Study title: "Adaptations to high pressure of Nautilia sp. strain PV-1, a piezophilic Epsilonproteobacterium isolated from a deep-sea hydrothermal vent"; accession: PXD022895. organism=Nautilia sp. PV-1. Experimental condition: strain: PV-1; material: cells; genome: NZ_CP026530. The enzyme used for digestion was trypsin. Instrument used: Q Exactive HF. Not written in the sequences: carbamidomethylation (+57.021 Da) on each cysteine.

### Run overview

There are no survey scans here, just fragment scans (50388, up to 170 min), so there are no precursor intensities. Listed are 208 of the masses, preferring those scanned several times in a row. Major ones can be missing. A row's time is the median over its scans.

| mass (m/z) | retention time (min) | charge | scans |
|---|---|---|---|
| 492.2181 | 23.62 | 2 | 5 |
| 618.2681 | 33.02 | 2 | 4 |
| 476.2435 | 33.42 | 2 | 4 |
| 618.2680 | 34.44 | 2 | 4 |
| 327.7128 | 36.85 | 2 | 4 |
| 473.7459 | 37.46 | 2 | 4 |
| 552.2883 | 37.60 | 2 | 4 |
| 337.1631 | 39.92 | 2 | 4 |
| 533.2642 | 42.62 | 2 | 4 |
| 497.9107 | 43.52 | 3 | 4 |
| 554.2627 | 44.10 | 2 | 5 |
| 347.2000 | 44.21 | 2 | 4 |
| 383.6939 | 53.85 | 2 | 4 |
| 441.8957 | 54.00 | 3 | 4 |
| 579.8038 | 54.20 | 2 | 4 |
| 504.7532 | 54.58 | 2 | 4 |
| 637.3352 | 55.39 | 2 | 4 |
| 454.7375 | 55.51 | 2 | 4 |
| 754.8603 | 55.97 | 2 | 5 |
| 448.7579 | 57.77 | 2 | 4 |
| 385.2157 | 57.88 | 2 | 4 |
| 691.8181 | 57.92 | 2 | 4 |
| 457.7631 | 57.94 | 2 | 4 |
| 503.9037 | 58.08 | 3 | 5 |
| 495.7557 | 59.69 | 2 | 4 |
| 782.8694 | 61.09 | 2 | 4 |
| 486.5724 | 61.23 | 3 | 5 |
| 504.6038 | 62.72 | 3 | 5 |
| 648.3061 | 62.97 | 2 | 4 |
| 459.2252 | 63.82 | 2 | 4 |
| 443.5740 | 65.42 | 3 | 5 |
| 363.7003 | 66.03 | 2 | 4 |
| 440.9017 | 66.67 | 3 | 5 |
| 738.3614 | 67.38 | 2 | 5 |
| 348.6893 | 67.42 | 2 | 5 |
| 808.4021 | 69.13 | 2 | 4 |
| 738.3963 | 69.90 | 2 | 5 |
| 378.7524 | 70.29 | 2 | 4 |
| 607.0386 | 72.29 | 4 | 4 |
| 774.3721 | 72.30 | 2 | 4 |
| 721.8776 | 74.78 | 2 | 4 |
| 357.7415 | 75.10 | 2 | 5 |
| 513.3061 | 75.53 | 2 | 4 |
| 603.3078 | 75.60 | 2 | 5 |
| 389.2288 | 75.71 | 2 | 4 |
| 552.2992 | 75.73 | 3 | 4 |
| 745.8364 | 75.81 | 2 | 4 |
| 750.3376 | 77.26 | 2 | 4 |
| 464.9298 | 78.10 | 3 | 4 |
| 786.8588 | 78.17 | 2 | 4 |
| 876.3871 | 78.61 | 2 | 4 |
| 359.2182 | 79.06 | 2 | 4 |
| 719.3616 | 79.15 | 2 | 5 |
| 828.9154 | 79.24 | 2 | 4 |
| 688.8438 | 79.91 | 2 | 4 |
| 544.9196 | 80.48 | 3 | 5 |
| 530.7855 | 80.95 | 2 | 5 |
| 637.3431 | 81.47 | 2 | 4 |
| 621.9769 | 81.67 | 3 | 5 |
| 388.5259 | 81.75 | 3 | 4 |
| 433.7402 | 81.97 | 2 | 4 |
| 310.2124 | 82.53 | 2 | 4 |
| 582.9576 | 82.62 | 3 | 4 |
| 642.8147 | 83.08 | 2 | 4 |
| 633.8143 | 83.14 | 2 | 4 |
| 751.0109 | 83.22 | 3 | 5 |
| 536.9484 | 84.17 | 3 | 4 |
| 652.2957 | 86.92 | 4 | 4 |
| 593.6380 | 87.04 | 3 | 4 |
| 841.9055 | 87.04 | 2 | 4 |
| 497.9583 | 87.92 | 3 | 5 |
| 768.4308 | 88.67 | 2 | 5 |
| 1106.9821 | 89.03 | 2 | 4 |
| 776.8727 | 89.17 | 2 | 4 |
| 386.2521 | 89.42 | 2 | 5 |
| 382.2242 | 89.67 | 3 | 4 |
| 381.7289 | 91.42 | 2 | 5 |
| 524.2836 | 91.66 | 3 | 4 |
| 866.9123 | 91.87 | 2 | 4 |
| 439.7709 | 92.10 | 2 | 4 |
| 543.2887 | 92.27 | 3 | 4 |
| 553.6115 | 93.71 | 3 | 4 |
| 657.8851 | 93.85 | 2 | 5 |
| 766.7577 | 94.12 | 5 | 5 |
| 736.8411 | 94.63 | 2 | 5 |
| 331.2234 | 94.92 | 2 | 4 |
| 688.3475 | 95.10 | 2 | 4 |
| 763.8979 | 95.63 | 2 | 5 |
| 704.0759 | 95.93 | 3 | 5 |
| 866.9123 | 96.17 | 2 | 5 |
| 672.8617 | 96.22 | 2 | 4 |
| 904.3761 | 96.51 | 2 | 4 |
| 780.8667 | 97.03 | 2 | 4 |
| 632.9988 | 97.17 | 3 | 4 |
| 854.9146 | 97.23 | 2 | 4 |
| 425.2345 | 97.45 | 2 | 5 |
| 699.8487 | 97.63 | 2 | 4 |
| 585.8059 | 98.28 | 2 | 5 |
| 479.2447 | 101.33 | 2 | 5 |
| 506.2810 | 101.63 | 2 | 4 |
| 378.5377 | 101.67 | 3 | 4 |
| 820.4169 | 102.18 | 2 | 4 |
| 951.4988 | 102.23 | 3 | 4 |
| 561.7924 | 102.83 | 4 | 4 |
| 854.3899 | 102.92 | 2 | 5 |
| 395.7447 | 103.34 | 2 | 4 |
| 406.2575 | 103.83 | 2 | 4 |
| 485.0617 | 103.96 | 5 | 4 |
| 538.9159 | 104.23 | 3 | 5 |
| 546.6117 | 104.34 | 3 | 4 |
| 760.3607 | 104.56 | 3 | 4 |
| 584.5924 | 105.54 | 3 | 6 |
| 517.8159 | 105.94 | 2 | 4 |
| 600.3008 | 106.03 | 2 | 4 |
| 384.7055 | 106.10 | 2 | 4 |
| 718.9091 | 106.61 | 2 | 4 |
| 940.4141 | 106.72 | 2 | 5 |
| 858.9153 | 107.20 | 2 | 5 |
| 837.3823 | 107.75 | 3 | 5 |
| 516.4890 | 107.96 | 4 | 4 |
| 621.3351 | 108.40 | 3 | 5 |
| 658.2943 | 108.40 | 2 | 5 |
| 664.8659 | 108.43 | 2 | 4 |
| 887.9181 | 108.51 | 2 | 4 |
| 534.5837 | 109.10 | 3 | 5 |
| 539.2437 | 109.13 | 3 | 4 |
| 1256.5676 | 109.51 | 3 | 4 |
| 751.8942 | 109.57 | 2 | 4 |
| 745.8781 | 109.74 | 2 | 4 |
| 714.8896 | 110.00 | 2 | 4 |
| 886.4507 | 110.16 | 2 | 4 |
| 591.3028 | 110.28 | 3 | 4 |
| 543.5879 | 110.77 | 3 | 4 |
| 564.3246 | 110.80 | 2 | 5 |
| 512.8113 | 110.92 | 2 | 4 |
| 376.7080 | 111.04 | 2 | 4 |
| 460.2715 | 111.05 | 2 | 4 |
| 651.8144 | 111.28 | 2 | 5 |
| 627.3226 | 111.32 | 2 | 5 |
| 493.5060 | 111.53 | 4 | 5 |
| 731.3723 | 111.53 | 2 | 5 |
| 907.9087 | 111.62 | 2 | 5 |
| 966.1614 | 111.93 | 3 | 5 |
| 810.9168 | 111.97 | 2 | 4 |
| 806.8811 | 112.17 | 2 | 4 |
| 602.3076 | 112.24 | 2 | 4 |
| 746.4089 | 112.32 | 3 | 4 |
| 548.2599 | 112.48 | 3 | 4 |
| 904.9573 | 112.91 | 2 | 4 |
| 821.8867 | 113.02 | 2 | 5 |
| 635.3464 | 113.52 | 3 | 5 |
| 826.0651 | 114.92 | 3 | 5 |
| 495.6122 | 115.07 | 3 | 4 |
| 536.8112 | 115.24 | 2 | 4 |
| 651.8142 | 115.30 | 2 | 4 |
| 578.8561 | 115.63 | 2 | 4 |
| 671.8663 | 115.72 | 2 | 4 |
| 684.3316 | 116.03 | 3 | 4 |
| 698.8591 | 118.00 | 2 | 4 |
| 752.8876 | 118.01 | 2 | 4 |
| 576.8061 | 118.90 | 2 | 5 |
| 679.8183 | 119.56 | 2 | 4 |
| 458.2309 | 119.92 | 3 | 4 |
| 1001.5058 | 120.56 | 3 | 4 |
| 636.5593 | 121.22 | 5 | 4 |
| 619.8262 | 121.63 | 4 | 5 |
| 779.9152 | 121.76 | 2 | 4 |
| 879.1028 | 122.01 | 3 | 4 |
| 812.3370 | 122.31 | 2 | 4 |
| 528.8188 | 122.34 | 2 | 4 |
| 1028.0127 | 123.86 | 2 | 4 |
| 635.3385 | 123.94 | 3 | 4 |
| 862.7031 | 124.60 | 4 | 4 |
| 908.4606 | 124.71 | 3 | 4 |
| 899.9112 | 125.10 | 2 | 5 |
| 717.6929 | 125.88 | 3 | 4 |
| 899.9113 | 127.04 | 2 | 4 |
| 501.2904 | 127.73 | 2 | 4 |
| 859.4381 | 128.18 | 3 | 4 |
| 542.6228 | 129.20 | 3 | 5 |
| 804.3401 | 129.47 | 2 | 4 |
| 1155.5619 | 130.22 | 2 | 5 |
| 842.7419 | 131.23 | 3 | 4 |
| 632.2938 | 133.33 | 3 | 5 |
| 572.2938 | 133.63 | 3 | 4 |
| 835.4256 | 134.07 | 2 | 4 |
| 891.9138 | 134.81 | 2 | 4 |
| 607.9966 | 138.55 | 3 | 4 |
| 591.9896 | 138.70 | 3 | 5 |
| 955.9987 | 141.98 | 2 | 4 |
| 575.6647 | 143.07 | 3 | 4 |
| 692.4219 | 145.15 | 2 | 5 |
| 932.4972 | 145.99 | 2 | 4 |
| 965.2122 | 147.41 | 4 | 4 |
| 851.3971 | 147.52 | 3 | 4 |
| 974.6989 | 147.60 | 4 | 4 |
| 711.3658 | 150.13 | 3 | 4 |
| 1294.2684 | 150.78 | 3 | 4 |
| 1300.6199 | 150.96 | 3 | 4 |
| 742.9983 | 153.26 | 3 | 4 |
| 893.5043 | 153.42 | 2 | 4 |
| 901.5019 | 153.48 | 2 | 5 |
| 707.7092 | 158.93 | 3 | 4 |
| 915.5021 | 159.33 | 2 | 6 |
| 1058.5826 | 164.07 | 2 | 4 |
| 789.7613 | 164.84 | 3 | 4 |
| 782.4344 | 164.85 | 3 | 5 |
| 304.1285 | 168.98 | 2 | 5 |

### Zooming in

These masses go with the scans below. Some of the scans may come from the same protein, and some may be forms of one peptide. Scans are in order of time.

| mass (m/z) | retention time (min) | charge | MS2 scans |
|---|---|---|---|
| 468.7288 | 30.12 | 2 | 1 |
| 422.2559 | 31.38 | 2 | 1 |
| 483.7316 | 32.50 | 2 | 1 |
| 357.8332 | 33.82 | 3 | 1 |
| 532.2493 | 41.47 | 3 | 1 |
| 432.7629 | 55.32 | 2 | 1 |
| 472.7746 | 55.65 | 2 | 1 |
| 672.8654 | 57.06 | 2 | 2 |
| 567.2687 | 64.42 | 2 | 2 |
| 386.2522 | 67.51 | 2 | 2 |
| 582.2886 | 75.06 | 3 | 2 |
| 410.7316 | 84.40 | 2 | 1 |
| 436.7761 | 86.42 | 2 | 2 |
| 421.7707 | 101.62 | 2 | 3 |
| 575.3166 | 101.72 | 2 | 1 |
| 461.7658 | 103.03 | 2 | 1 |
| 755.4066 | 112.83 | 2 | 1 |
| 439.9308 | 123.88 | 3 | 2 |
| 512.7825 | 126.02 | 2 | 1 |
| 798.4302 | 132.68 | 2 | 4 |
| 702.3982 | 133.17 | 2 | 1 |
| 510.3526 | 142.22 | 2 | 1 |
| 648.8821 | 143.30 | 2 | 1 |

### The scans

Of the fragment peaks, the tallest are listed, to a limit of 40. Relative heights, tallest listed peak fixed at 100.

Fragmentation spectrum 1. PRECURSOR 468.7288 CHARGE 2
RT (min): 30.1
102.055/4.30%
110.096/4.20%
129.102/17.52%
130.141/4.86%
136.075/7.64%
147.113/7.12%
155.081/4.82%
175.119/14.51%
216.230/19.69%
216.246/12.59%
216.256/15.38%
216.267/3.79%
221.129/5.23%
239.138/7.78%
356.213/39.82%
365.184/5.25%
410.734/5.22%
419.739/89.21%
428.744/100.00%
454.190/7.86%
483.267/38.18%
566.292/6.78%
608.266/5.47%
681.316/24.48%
Ions assigned: none made
Peptide: none found

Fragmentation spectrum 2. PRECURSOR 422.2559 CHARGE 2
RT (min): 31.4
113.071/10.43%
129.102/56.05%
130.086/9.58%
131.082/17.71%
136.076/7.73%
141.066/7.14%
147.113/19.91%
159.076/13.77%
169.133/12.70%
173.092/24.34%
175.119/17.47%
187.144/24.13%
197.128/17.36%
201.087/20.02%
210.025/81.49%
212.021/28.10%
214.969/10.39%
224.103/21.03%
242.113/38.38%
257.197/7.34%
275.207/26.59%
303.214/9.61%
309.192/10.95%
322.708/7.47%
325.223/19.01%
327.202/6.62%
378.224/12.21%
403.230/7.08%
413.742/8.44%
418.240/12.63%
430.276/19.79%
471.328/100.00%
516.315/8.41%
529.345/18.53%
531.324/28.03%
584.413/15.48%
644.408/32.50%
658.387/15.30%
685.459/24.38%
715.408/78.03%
Ions assigned: 175.119 y1, 430.276 y4, 529.345 y5, 658.387 y6, 715.408 y7, 413.742 prec-NH3++
Peptide: KGEVALAR 0.99

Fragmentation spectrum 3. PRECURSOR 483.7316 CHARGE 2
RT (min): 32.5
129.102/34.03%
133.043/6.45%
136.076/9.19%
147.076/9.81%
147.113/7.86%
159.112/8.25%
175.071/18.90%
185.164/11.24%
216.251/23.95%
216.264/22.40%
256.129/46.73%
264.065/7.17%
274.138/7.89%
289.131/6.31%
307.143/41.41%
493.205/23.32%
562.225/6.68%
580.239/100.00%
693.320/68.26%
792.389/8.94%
Ions assigned: 147.113 y1, 307.143 y2, 493.205 y4, 580.239 y5, 693.320 y6, 792.389 y7, 175.071 b2, 274.138 b3, 129.102 y1-H2O, 289.131 y2-H2O, 562.225 y5-H2O, 256.129 b3-H2O, 147.076 a2, 133.043 imm C(cam)
Peptide: SSVISGECK 0.99

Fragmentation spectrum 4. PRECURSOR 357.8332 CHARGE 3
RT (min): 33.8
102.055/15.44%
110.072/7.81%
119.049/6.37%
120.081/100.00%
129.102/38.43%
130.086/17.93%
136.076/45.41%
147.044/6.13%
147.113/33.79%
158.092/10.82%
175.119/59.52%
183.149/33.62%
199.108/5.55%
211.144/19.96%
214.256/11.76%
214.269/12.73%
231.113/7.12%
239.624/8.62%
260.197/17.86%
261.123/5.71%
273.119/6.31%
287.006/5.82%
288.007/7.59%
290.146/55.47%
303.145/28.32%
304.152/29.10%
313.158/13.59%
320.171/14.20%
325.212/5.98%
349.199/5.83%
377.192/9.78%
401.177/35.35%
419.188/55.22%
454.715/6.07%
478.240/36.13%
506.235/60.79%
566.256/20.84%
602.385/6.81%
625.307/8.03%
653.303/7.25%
Ions assigned: none made
Peptide: no peptide assigned

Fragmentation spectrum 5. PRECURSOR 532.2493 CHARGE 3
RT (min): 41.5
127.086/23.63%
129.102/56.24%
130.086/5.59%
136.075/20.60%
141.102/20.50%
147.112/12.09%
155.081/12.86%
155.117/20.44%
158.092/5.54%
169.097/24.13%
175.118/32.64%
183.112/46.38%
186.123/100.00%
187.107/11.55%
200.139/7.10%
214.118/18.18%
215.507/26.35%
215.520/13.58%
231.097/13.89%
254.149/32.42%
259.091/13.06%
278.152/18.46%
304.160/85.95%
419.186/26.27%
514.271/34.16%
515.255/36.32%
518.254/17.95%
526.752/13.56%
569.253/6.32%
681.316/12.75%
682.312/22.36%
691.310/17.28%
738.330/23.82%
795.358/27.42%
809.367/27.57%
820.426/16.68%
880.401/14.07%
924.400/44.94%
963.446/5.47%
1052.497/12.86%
Ions assigned: 175.118 y1, 304.160 y2, 419.186 y3, 518.254 y4, 681.316 y5, 795.358 y6, 924.400 y7, 1052.497 y8, 526.752 y8++, 691.310 y11++, 214.118 b2, 158.092 y1-NH3, 682.312 y11-H2O++, 186.123 a2, 200.139 int AK, 231.097 int EE-CO, 259.091 int EE, 136.075 imm Y
Peptide: NVEEAKENYVDER 0.99

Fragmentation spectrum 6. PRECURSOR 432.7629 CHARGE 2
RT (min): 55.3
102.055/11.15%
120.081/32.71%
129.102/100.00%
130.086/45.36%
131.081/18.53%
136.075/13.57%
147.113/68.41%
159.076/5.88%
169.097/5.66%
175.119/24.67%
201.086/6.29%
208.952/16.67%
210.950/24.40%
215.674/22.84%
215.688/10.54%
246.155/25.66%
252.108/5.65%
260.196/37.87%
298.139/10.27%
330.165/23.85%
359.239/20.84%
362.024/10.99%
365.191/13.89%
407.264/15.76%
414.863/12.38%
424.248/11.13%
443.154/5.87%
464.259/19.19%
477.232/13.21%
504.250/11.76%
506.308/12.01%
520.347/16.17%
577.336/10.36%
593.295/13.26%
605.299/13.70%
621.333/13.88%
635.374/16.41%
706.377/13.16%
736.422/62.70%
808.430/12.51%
Ions assigned: 147.113 y1, 260.196 y2, 407.264 y3, 520.347 y4, 635.374 y5, 736.422 y6, 129.102 y1-H2O, 130.086 y1-NH3, 424.248 prec-NH3++, 330.165 int TDI, 477.232 int TDIF, 120.081 imm F
Peptide: KTDIFLK 0.99

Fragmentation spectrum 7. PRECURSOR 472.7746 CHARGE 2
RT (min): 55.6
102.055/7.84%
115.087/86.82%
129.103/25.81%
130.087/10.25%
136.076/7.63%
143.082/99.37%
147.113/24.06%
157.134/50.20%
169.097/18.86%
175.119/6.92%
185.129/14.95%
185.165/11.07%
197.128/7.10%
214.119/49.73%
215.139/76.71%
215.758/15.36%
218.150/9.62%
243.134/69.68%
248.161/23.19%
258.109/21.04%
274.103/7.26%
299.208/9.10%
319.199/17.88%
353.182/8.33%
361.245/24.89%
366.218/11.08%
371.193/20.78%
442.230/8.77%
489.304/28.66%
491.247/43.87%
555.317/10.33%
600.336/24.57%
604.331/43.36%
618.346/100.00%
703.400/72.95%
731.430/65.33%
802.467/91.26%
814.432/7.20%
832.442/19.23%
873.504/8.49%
Ions assigned: 147.113 y1, 248.161 y2, 361.245 y3, 489.304 y4, 618.346 y5, 731.430 y6, 366.218 y6++, 802.467 y7, 873.504 y8, 143.082 b2, 214.119 b3, 129.103 y1-H2O, 130.087 y1-NH3, 600.336 y5-H2O, 115.087 a2, 157.134 int AI-CO, 185.129 int AI, 197.128 int LT-H2O, 215.139 int LT, 258.109 int EQ, 353.182 int IEQ-H2O, 371.193 int IEQ, 442.230 int AIEQ, 102.055 imm E
Peptide: AAAIEQLTK 0.99
Likely interfering peptide: LEVIGDTAK/2 at m/z 473.27, with 218.150 y2, 243.134 b2, 319.199 y3, 491.247 y5, 604.331 y6, 703.400 y7, 832.442 y8

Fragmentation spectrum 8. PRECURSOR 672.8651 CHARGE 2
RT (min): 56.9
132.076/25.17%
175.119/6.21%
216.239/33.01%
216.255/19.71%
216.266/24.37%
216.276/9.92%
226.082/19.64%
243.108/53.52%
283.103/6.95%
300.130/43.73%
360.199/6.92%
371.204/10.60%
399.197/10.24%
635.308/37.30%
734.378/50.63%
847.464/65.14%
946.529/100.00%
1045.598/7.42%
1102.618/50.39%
Ions assigned: 175.119 y1, 360.199 y4, 635.308 y7, 734.378 y8, 847.464 y9, 946.529 y10, 1045.598 y11, 1102.618 y12, 243.108 b2, 300.130 b3, 399.197 b4, 226.082 b2-NH3, 283.103 b3-NH3, 371.204 a4
Peptide: NQGVVIVSTSGGAR 0.99

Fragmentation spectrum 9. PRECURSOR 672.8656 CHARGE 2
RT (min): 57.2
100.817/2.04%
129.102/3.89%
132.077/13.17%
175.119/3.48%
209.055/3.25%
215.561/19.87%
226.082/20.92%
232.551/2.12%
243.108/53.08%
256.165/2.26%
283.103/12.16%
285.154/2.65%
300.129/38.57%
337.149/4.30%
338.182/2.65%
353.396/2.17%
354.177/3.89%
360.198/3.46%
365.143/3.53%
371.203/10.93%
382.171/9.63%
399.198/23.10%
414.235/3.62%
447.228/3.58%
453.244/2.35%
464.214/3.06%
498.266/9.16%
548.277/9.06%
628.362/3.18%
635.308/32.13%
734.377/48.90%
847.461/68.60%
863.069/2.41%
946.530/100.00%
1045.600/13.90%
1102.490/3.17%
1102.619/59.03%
The same precursor as scan 8 and at about the same time. Recurring here: that scan's y1, y4, y7, y8, y9, y10, y11 and y12.
Ions assigned: 175.119 y1, 360.198 y4, 447.228 y5, 548.277 y6, 635.308 y7, 734.377 y8, 847.461 y9, 946.530 y10, 1045.600 y11, 1102.619 y12, 243.108 b2, 300.129 b3, 399.198 b4, 498.266 b5, 226.082 b2-NH3, 283.103 b3-NH3, 382.171 b4-NH3, 371.203 a4, 256.165 int GVV, 285.154 int QGV
Peptide: NQGVVIVSTSGGAR 0.99

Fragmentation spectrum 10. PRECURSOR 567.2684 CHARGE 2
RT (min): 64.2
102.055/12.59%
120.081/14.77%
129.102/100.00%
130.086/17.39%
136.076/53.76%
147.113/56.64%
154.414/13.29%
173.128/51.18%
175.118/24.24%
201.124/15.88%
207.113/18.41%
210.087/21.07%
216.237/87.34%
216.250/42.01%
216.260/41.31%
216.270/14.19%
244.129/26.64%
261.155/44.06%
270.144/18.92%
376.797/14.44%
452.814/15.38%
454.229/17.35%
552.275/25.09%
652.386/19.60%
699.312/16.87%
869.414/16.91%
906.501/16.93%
Ions assigned: 147.113 y1, 261.155 y2, 552.275 y5, 699.312 y6, 201.124 b2, 129.102 y1-H2O, 130.086 y1-NH3, 244.129 y2-NH3, 869.414 y8-CH4SO, 270.144 b3-H2O, 173.128 a2, 120.081 imm F
Peptide: LSSFM[Oxidation]SGFNK 0.95

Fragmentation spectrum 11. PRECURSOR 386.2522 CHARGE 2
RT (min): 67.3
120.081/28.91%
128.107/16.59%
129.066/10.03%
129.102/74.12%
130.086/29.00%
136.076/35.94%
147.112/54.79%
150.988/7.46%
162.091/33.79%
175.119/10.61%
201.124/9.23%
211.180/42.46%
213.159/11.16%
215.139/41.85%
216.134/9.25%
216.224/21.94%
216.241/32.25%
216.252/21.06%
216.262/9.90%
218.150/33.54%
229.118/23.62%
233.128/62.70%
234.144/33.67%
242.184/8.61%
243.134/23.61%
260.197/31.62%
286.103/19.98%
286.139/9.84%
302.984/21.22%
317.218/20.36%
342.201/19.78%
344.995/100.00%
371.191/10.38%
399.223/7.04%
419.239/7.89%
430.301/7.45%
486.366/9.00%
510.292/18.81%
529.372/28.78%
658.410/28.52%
Ions assigned: 147.112 y1, 218.150 y2, 317.218 y3, 430.301 y4, 529.372 y5, 658.410 y6, 243.134 b2, 342.201 b3, 129.102 y1-H2O, 130.086 y1-NH3, 201.124 y2-NH3, 215.139 a2
Peptide: LEVLVAK 0.99

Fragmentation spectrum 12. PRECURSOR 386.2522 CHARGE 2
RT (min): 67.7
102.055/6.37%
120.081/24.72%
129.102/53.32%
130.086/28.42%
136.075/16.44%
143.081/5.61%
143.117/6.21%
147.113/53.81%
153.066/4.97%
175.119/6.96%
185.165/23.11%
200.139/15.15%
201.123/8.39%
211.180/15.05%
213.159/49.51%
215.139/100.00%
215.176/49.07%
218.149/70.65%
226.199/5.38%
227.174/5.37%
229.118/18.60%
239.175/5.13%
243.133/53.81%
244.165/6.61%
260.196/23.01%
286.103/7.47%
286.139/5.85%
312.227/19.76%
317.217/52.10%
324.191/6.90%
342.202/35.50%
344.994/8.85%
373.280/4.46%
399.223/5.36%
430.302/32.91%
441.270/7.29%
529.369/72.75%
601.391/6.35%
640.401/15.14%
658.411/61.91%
The same precursor as scan 11 and at about the same time. Shared peaks include that scan's b2, b3, y1, y2, y3, y4, y5 and y6.
Ions assigned: 147.113 y1, 218.149 y2, 317.217 y3, 430.302 y4, 529.369 y5, 658.411 y6, 243.133 b2, 342.202 b3, 129.102 y1-H2O, 130.086 y1-NH3, 200.139 y2-H2O, 201.123 y2-NH3, 640.401 y6-H2O, 324.191 b3-H2O, 215.139 a2, 185.165 int VL-CO, 213.159 int VL, 229.118 int EV, 312.227 int VLV, 441.270 int EVLV, 102.055 imm E
Peptide: LEVLVAK 0.99

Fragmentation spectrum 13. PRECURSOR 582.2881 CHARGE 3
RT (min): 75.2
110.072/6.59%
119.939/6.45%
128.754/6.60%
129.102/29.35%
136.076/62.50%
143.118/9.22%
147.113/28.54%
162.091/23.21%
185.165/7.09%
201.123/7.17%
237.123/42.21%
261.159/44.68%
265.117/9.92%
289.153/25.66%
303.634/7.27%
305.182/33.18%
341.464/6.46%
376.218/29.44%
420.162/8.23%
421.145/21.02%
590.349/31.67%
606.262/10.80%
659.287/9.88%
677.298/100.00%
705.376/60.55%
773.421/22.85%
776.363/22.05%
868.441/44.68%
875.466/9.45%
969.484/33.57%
Ions assigned: 147.113 y1, 305.182 y3, 376.218 y4, 590.349 y6, 705.376 y7, 868.441 y8, 969.484 y9, 606.262 b6, 303.634 b6++, 677.298 b7, 776.363 b8, 129.102 y1-H2O, 201.123 y2-NH3, 420.162 b4-H2O, 421.145 b4-NH3, 659.287 b7-H2O, 237.123 int TY-CO, 265.117 int TY, 110.072 imm H, 136.076 imm Y
Peptide: QGHDPAAVTYDTIASAK 0.99

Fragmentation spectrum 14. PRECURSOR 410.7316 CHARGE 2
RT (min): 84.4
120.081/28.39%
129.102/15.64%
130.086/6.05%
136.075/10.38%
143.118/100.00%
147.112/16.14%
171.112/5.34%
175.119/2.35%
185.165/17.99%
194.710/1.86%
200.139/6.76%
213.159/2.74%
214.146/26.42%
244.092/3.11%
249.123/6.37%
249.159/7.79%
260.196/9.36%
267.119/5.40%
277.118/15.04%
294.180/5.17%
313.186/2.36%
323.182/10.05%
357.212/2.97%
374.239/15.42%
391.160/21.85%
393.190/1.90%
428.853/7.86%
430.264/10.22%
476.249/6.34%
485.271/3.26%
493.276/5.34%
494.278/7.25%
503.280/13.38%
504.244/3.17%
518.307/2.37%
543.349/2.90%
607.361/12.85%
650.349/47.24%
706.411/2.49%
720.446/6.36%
Ions assigned: 147.112 y1, 260.196 y2, 374.239 y3, 503.280 y4, 650.349 y5, 171.112 b2, 129.102 y1-H2O, 130.086 y1-NH3, 357.212 y3-NH3, 485.271 y4-H2O, 143.118 a2, 244.092 int EN, 249.123 int FE-CO, 277.118 int FE, 391.160 int FEN, 504.244 int IFEN, 120.081 imm F
Peptide: GIFENLK 0.98

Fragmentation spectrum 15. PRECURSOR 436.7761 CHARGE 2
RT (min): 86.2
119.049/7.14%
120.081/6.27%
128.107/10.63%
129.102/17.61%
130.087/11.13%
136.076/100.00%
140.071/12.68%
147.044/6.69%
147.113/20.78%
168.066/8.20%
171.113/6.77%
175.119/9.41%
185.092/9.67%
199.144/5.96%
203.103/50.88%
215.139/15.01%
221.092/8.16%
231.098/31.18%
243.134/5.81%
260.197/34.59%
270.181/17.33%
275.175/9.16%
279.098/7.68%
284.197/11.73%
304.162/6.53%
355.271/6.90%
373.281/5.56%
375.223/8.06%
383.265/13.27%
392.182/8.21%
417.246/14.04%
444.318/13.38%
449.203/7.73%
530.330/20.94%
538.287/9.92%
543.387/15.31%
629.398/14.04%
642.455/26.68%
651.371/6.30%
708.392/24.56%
Ions assigned: 147.113 y1, 260.197 y2, 373.281 y3, 444.318 y4, 543.387 y5, 642.455 y6, 231.098 b2, 129.102 y1-H2O, 130.087 y1-NH3, 355.271 y3-H2O, 203.103 a2, 270.181 int VVA, 284.197 int VAL, 383.265 int VVAL
Peptide: TEVVALIK 0.99

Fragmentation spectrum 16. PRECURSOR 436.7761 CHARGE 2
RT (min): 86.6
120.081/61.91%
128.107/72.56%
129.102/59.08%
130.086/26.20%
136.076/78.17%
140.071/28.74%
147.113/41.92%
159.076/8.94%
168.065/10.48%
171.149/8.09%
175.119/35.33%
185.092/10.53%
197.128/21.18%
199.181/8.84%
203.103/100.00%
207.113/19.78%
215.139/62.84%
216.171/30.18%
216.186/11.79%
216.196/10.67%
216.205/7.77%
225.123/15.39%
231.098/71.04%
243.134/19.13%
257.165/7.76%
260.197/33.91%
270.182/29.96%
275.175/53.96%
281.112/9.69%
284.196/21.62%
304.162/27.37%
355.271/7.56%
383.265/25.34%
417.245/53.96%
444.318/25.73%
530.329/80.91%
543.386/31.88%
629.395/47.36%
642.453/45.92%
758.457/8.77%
The same precursor as scan 15 and at about the same time. The peaks in common include scan 15's b2, y1, y2, y4, y5 and y6.
Ions assigned: 147.113 y1, 260.197 y2, 444.318 y4, 543.386 y5, 642.453 y6, 231.098 b2, 129.102 y1-H2O, 130.086 y1-NH3, 355.271 y3-H2O, 203.103 a2, 270.182 int VVA, 284.196 int VAL, 383.265 int VVAL
Peptide: TEVVALIK 0.98

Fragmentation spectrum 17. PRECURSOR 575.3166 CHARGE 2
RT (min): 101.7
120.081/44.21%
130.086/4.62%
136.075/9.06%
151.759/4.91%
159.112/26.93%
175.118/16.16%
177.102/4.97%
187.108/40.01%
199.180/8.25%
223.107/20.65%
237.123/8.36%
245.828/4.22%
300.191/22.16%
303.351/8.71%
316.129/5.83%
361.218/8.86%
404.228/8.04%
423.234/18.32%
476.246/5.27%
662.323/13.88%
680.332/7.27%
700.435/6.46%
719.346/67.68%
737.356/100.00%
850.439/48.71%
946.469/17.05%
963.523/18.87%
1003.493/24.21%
Ions assigned: 175.118 y1, 423.234 y3, 680.332 y6, 737.356 y7, 850.439 y8, 963.523 y9, 187.108 b2, 300.191 b3, 662.323 y6-H2O, 719.346 y7-H2O, 159.112 a2, 120.081 imm F
Peptide: SVILGAADTFR 0.99
Likely interfering peptide: FGGGIGWDVSR/2 at m/z 575.79, with 361.218 y3, 476.246 y4, 946.469 y9, 1003.493 y10

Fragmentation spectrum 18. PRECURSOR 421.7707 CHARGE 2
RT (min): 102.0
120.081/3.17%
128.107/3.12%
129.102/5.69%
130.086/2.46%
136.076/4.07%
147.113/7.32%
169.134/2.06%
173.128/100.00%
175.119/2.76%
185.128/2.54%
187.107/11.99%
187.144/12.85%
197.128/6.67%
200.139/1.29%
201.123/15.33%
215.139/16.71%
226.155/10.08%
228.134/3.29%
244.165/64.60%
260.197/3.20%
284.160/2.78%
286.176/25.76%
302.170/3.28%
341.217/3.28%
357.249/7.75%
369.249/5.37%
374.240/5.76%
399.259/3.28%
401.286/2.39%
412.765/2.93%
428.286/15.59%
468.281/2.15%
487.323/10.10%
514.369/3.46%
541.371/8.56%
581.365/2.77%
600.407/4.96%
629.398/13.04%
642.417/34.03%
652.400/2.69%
Ions assigned: 147.113 y1, 244.165 y2, 357.249 y3, 428.286 y4, 541.371 y5, 642.417 y6, 201.123 b2, 302.170 b3, 129.102 y1-H2O, 130.086 y1-NH3, 226.155 y2-H2O, 369.249 y7-H2O++, 284.160 b3-H2O, 468.281 b5-H2O, 581.365 b6-H2O, 173.128 a2, 412.765 prec-H2O++, 185.128 int IA, 187.144 int LT-CO, 197.128 int LT-H2O, 215.139 int LT, 286.176 int TIA, 399.259 int LTIA
Peptide: SLTIALPK 0.99

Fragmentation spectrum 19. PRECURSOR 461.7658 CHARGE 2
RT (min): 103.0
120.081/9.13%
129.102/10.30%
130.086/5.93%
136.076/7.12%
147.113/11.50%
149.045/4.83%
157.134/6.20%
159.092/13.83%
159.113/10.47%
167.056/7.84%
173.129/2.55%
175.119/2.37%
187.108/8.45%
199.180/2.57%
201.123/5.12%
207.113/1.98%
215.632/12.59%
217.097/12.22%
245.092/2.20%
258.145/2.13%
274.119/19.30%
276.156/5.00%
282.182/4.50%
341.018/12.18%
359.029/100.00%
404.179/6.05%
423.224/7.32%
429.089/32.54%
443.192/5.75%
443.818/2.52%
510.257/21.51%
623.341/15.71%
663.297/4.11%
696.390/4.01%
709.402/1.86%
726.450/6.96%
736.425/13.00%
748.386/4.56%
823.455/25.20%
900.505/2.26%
Ions assigned: 147.113 y1, 276.156 y2, 423.224 y3, 510.257 y4, 623.341 y5, 736.425 y6, 823.455 y7, 187.108 b2, 129.102 y1-H2O, 130.086 y1-NH3, 258.145 y2-H2O, 282.182 b3-H2O, 159.113 a2, 120.081 imm F
Peptide: VSLISFEK 0.99

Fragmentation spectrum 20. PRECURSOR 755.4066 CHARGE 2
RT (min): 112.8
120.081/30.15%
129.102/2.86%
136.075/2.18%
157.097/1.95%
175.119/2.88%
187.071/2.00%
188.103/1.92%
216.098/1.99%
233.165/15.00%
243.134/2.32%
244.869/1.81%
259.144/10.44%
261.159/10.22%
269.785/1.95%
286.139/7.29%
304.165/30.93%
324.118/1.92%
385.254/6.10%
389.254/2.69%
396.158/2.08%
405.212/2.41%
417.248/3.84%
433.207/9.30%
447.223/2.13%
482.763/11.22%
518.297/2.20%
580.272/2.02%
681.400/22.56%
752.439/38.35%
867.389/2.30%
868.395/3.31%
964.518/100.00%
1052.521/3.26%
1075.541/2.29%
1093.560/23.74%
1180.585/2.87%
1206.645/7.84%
Ions assigned: 175.119 y1, 385.254 y3, 681.400 y6, 752.439 y7, 964.518 y9, 482.763 y9++, 1093.560 y10, 1206.645 y11, 157.097 b2, 304.165 b3, 417.248 b4, 1075.541 y10-H2O, 129.102 a2, 389.254 a4, 187.071 int DA, 233.165 int FI-CO, 243.134 int IE, 261.159 int FI, 580.272 int PDAPQA, 120.081 imm F
Peptide: GVFIEPDAPQAPLR 0.99

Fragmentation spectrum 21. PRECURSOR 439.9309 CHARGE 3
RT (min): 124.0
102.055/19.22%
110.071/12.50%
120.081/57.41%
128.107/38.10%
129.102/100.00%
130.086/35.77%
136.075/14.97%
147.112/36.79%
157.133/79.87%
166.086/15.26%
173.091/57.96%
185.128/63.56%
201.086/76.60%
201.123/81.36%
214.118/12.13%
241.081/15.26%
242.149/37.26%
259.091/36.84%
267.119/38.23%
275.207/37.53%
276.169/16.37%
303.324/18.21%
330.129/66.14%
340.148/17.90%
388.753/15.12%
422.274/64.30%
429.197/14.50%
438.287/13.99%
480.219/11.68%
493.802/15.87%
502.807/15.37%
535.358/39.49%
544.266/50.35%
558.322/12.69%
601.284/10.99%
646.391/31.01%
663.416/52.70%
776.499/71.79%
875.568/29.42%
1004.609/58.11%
Ions assigned: none made
Peptide: no reliable match

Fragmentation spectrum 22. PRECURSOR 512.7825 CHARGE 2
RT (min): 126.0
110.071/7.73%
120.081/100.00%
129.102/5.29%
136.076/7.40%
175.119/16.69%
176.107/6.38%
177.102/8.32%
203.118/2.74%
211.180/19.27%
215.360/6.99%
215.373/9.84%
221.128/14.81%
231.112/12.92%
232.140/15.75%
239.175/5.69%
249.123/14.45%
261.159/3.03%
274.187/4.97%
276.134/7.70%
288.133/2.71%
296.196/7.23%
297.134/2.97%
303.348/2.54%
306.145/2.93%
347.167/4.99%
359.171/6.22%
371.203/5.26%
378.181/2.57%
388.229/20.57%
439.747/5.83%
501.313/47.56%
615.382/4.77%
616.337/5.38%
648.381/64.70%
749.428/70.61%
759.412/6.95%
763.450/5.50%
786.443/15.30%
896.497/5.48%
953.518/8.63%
Ions assigned: 175.119 y1, 274.187 y2, 388.229 y3, 501.313 y4, 648.381 y5, 749.428 y6, 896.497 y7, 953.518 y8, 276.134 b3, 371.203 y3-NH3, 439.747 y7-H2O++, 359.171 b4-H2O, 221.128 int FT-CO, 231.112 int FT-H2O, 249.123 int FT, 261.159 int FL, 288.133 int GFT-H2O, 306.145 int GFT, 120.081 imm F
Peptide: AGFTFLNVR 0.99

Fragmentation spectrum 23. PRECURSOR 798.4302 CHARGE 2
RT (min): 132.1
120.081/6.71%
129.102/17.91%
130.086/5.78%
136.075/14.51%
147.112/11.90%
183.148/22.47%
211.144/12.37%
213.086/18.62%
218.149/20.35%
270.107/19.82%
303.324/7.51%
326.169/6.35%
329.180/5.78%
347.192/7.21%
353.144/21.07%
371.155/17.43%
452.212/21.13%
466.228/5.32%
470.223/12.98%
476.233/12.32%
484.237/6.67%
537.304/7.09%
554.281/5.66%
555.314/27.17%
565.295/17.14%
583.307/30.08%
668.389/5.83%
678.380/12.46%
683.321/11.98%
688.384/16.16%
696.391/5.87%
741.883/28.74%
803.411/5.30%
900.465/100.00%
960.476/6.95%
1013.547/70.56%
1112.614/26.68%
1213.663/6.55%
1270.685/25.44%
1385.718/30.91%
Ions assigned: none made
Peptide: unidentified

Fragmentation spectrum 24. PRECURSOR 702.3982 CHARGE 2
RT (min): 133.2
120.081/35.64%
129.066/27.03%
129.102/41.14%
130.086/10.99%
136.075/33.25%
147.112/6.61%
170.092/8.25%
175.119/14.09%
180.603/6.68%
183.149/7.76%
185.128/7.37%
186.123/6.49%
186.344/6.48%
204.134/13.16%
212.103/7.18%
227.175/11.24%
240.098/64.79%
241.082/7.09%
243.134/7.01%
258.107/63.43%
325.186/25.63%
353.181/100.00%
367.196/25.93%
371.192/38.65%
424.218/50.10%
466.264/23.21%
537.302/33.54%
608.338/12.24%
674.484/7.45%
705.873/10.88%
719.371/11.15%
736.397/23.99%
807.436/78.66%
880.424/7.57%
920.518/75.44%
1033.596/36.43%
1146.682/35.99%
Ions assigned: 147.112 y1, 204.134 y2, 367.196 y3, 424.218 y4, 537.302 y5, 608.338 y6, 736.397 y7, 807.436 y8, 920.518 y9, 1033.596 y10, 1146.682 y11, 258.107 b2, 371.192 b3, 129.102 y1-H2O, 130.086 y1-NH3, 186.123 y2-H2O, 719.371 y7-NH3, 240.098 b2-H2O, 241.082 b2-NH3, 353.181 b3-H2O, 466.264 b4-H2O, 185.128 int LA, 227.175 int LL, 136.075 imm Y
Peptide: EQLLLAQALGYGK 0.99

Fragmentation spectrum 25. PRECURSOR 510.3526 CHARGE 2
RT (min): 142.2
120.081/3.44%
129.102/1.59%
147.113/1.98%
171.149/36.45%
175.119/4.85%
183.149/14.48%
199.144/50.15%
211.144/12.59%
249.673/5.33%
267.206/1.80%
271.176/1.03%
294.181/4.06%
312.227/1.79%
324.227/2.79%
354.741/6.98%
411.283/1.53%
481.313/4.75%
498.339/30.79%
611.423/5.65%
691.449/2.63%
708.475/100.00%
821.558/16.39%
Ions assigned: 175.119 y1, 498.339 y4, 249.673 y4++, 611.423 y5, 708.475 y6, 354.741 y6++, 821.558 y7, 411.283 y7++, 199.144 b2, 312.227 b3, 271.176 y2-NH3, 481.313 y4-NH3, 691.449 y6-NH3, 171.149 a2, 183.149 int IP-CO, 211.144 int IP, 324.227 int IPL
Peptide: VVIPLPILR 0.99

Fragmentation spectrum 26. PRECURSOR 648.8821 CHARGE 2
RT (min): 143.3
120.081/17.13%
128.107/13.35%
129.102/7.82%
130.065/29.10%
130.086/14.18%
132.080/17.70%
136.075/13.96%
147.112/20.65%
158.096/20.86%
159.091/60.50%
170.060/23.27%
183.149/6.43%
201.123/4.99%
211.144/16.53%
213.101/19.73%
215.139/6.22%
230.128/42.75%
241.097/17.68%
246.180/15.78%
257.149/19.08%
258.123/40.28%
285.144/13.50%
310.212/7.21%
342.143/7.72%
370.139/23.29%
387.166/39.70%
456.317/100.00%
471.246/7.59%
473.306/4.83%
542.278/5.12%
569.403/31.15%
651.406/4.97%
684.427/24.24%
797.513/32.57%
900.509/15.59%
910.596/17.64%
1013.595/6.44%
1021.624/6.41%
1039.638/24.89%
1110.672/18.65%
Ions assigned: none made
Peptide: not identified

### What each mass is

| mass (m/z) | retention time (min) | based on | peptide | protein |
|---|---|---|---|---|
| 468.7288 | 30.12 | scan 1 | unknown | - |
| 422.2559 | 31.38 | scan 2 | KGEVALAR | YfdX protein (B9L9X0) |
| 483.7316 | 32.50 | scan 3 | SSVISGECK | accD |
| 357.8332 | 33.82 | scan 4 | unknown | - |
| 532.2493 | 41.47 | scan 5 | NVEEAKENYVDER | YfdX protein (B9L9X0) |
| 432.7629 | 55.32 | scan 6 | KTDIFLK | Uncharacterized protein (B9L5L0) |
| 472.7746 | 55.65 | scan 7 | AAAIEQLTK | ftsY |
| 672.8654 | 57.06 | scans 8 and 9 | NQGVVIVSTSGGAR | accD |
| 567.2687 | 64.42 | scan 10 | LSSFM[Oxidation]SGFNK | YfdX protein (B9L9X0) |
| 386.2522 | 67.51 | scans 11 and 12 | LEVLVAK | YfdX protein (B9L9X0) |
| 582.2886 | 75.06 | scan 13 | QGHDPAAVTYDTIASAK | ftsY |
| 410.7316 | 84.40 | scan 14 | GIFENLK | YfdX protein (B9L9X0) |
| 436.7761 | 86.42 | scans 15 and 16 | TEVVALIK | YfdX protein (B9L9X0) |
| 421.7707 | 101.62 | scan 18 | SLTIALPK | hisG |
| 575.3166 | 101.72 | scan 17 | SVILGAADTFR | ftsY |
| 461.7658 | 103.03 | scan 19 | VSLISFEK | Uncharacterized protein (B9L5L0) |
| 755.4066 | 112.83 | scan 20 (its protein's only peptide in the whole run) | GVFIEPDAPQAPLR | F420H2:quinone oxidoreductase, 39.7 kDa subunit (B9L8U1) (rests on one peptide) |
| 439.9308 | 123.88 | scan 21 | unknown | - |
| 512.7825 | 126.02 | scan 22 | AGFTFLNVR | hisG |
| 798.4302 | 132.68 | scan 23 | unknown | - |
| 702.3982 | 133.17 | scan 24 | EQLLLAQALGYGK | YfdX protein (B9L9X0) |
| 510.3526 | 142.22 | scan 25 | VVIPLPILR | YfdX protein (B9L9X0) |
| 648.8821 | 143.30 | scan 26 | unknown | - |

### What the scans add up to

- Scans 2, 5, 10, 11, 12, 14, 15, 16, 24 and 25: 8 peptides of YfdX protein (NAMH_1027, B9L9X0, Nautilia profundicola). These scans cover residues 16-28, 69-75, 105-120, 177-185, 217-229, 256-262 and 265-274 of its 293 residues.
- Scans 3, 8 and 9: 2 peptides of Acetyl-coenzyme A carboxylase carboxyl transferase subunit beta (accD, B9L785, Nautilia profundicola). These scans cover residues 106-114 and 153-166 of its 282 residues.
- Scans 6 and 19: 2 peptides of Uncharacterized protein (NAMH_1255, B9L5L0, Nautilia profundicola). These scans cover residues 68-74 and 120-127 of its 161 residues.
- Scans 7, 13 and 17: 3 peptides of Signal recognition particle receptor FtsY (ftsY, B9L6D4, Nautilia profundicola). These scans cover residues 114-133 and 147-163 of its 289 residues.
- Scans 18 and 22: 2 peptides of ATP phosphoribosyltransferase (hisG, B9L8T1, Nautilia profundicola). These scans cover residues 2-9 and 40-48 of its 205 residues.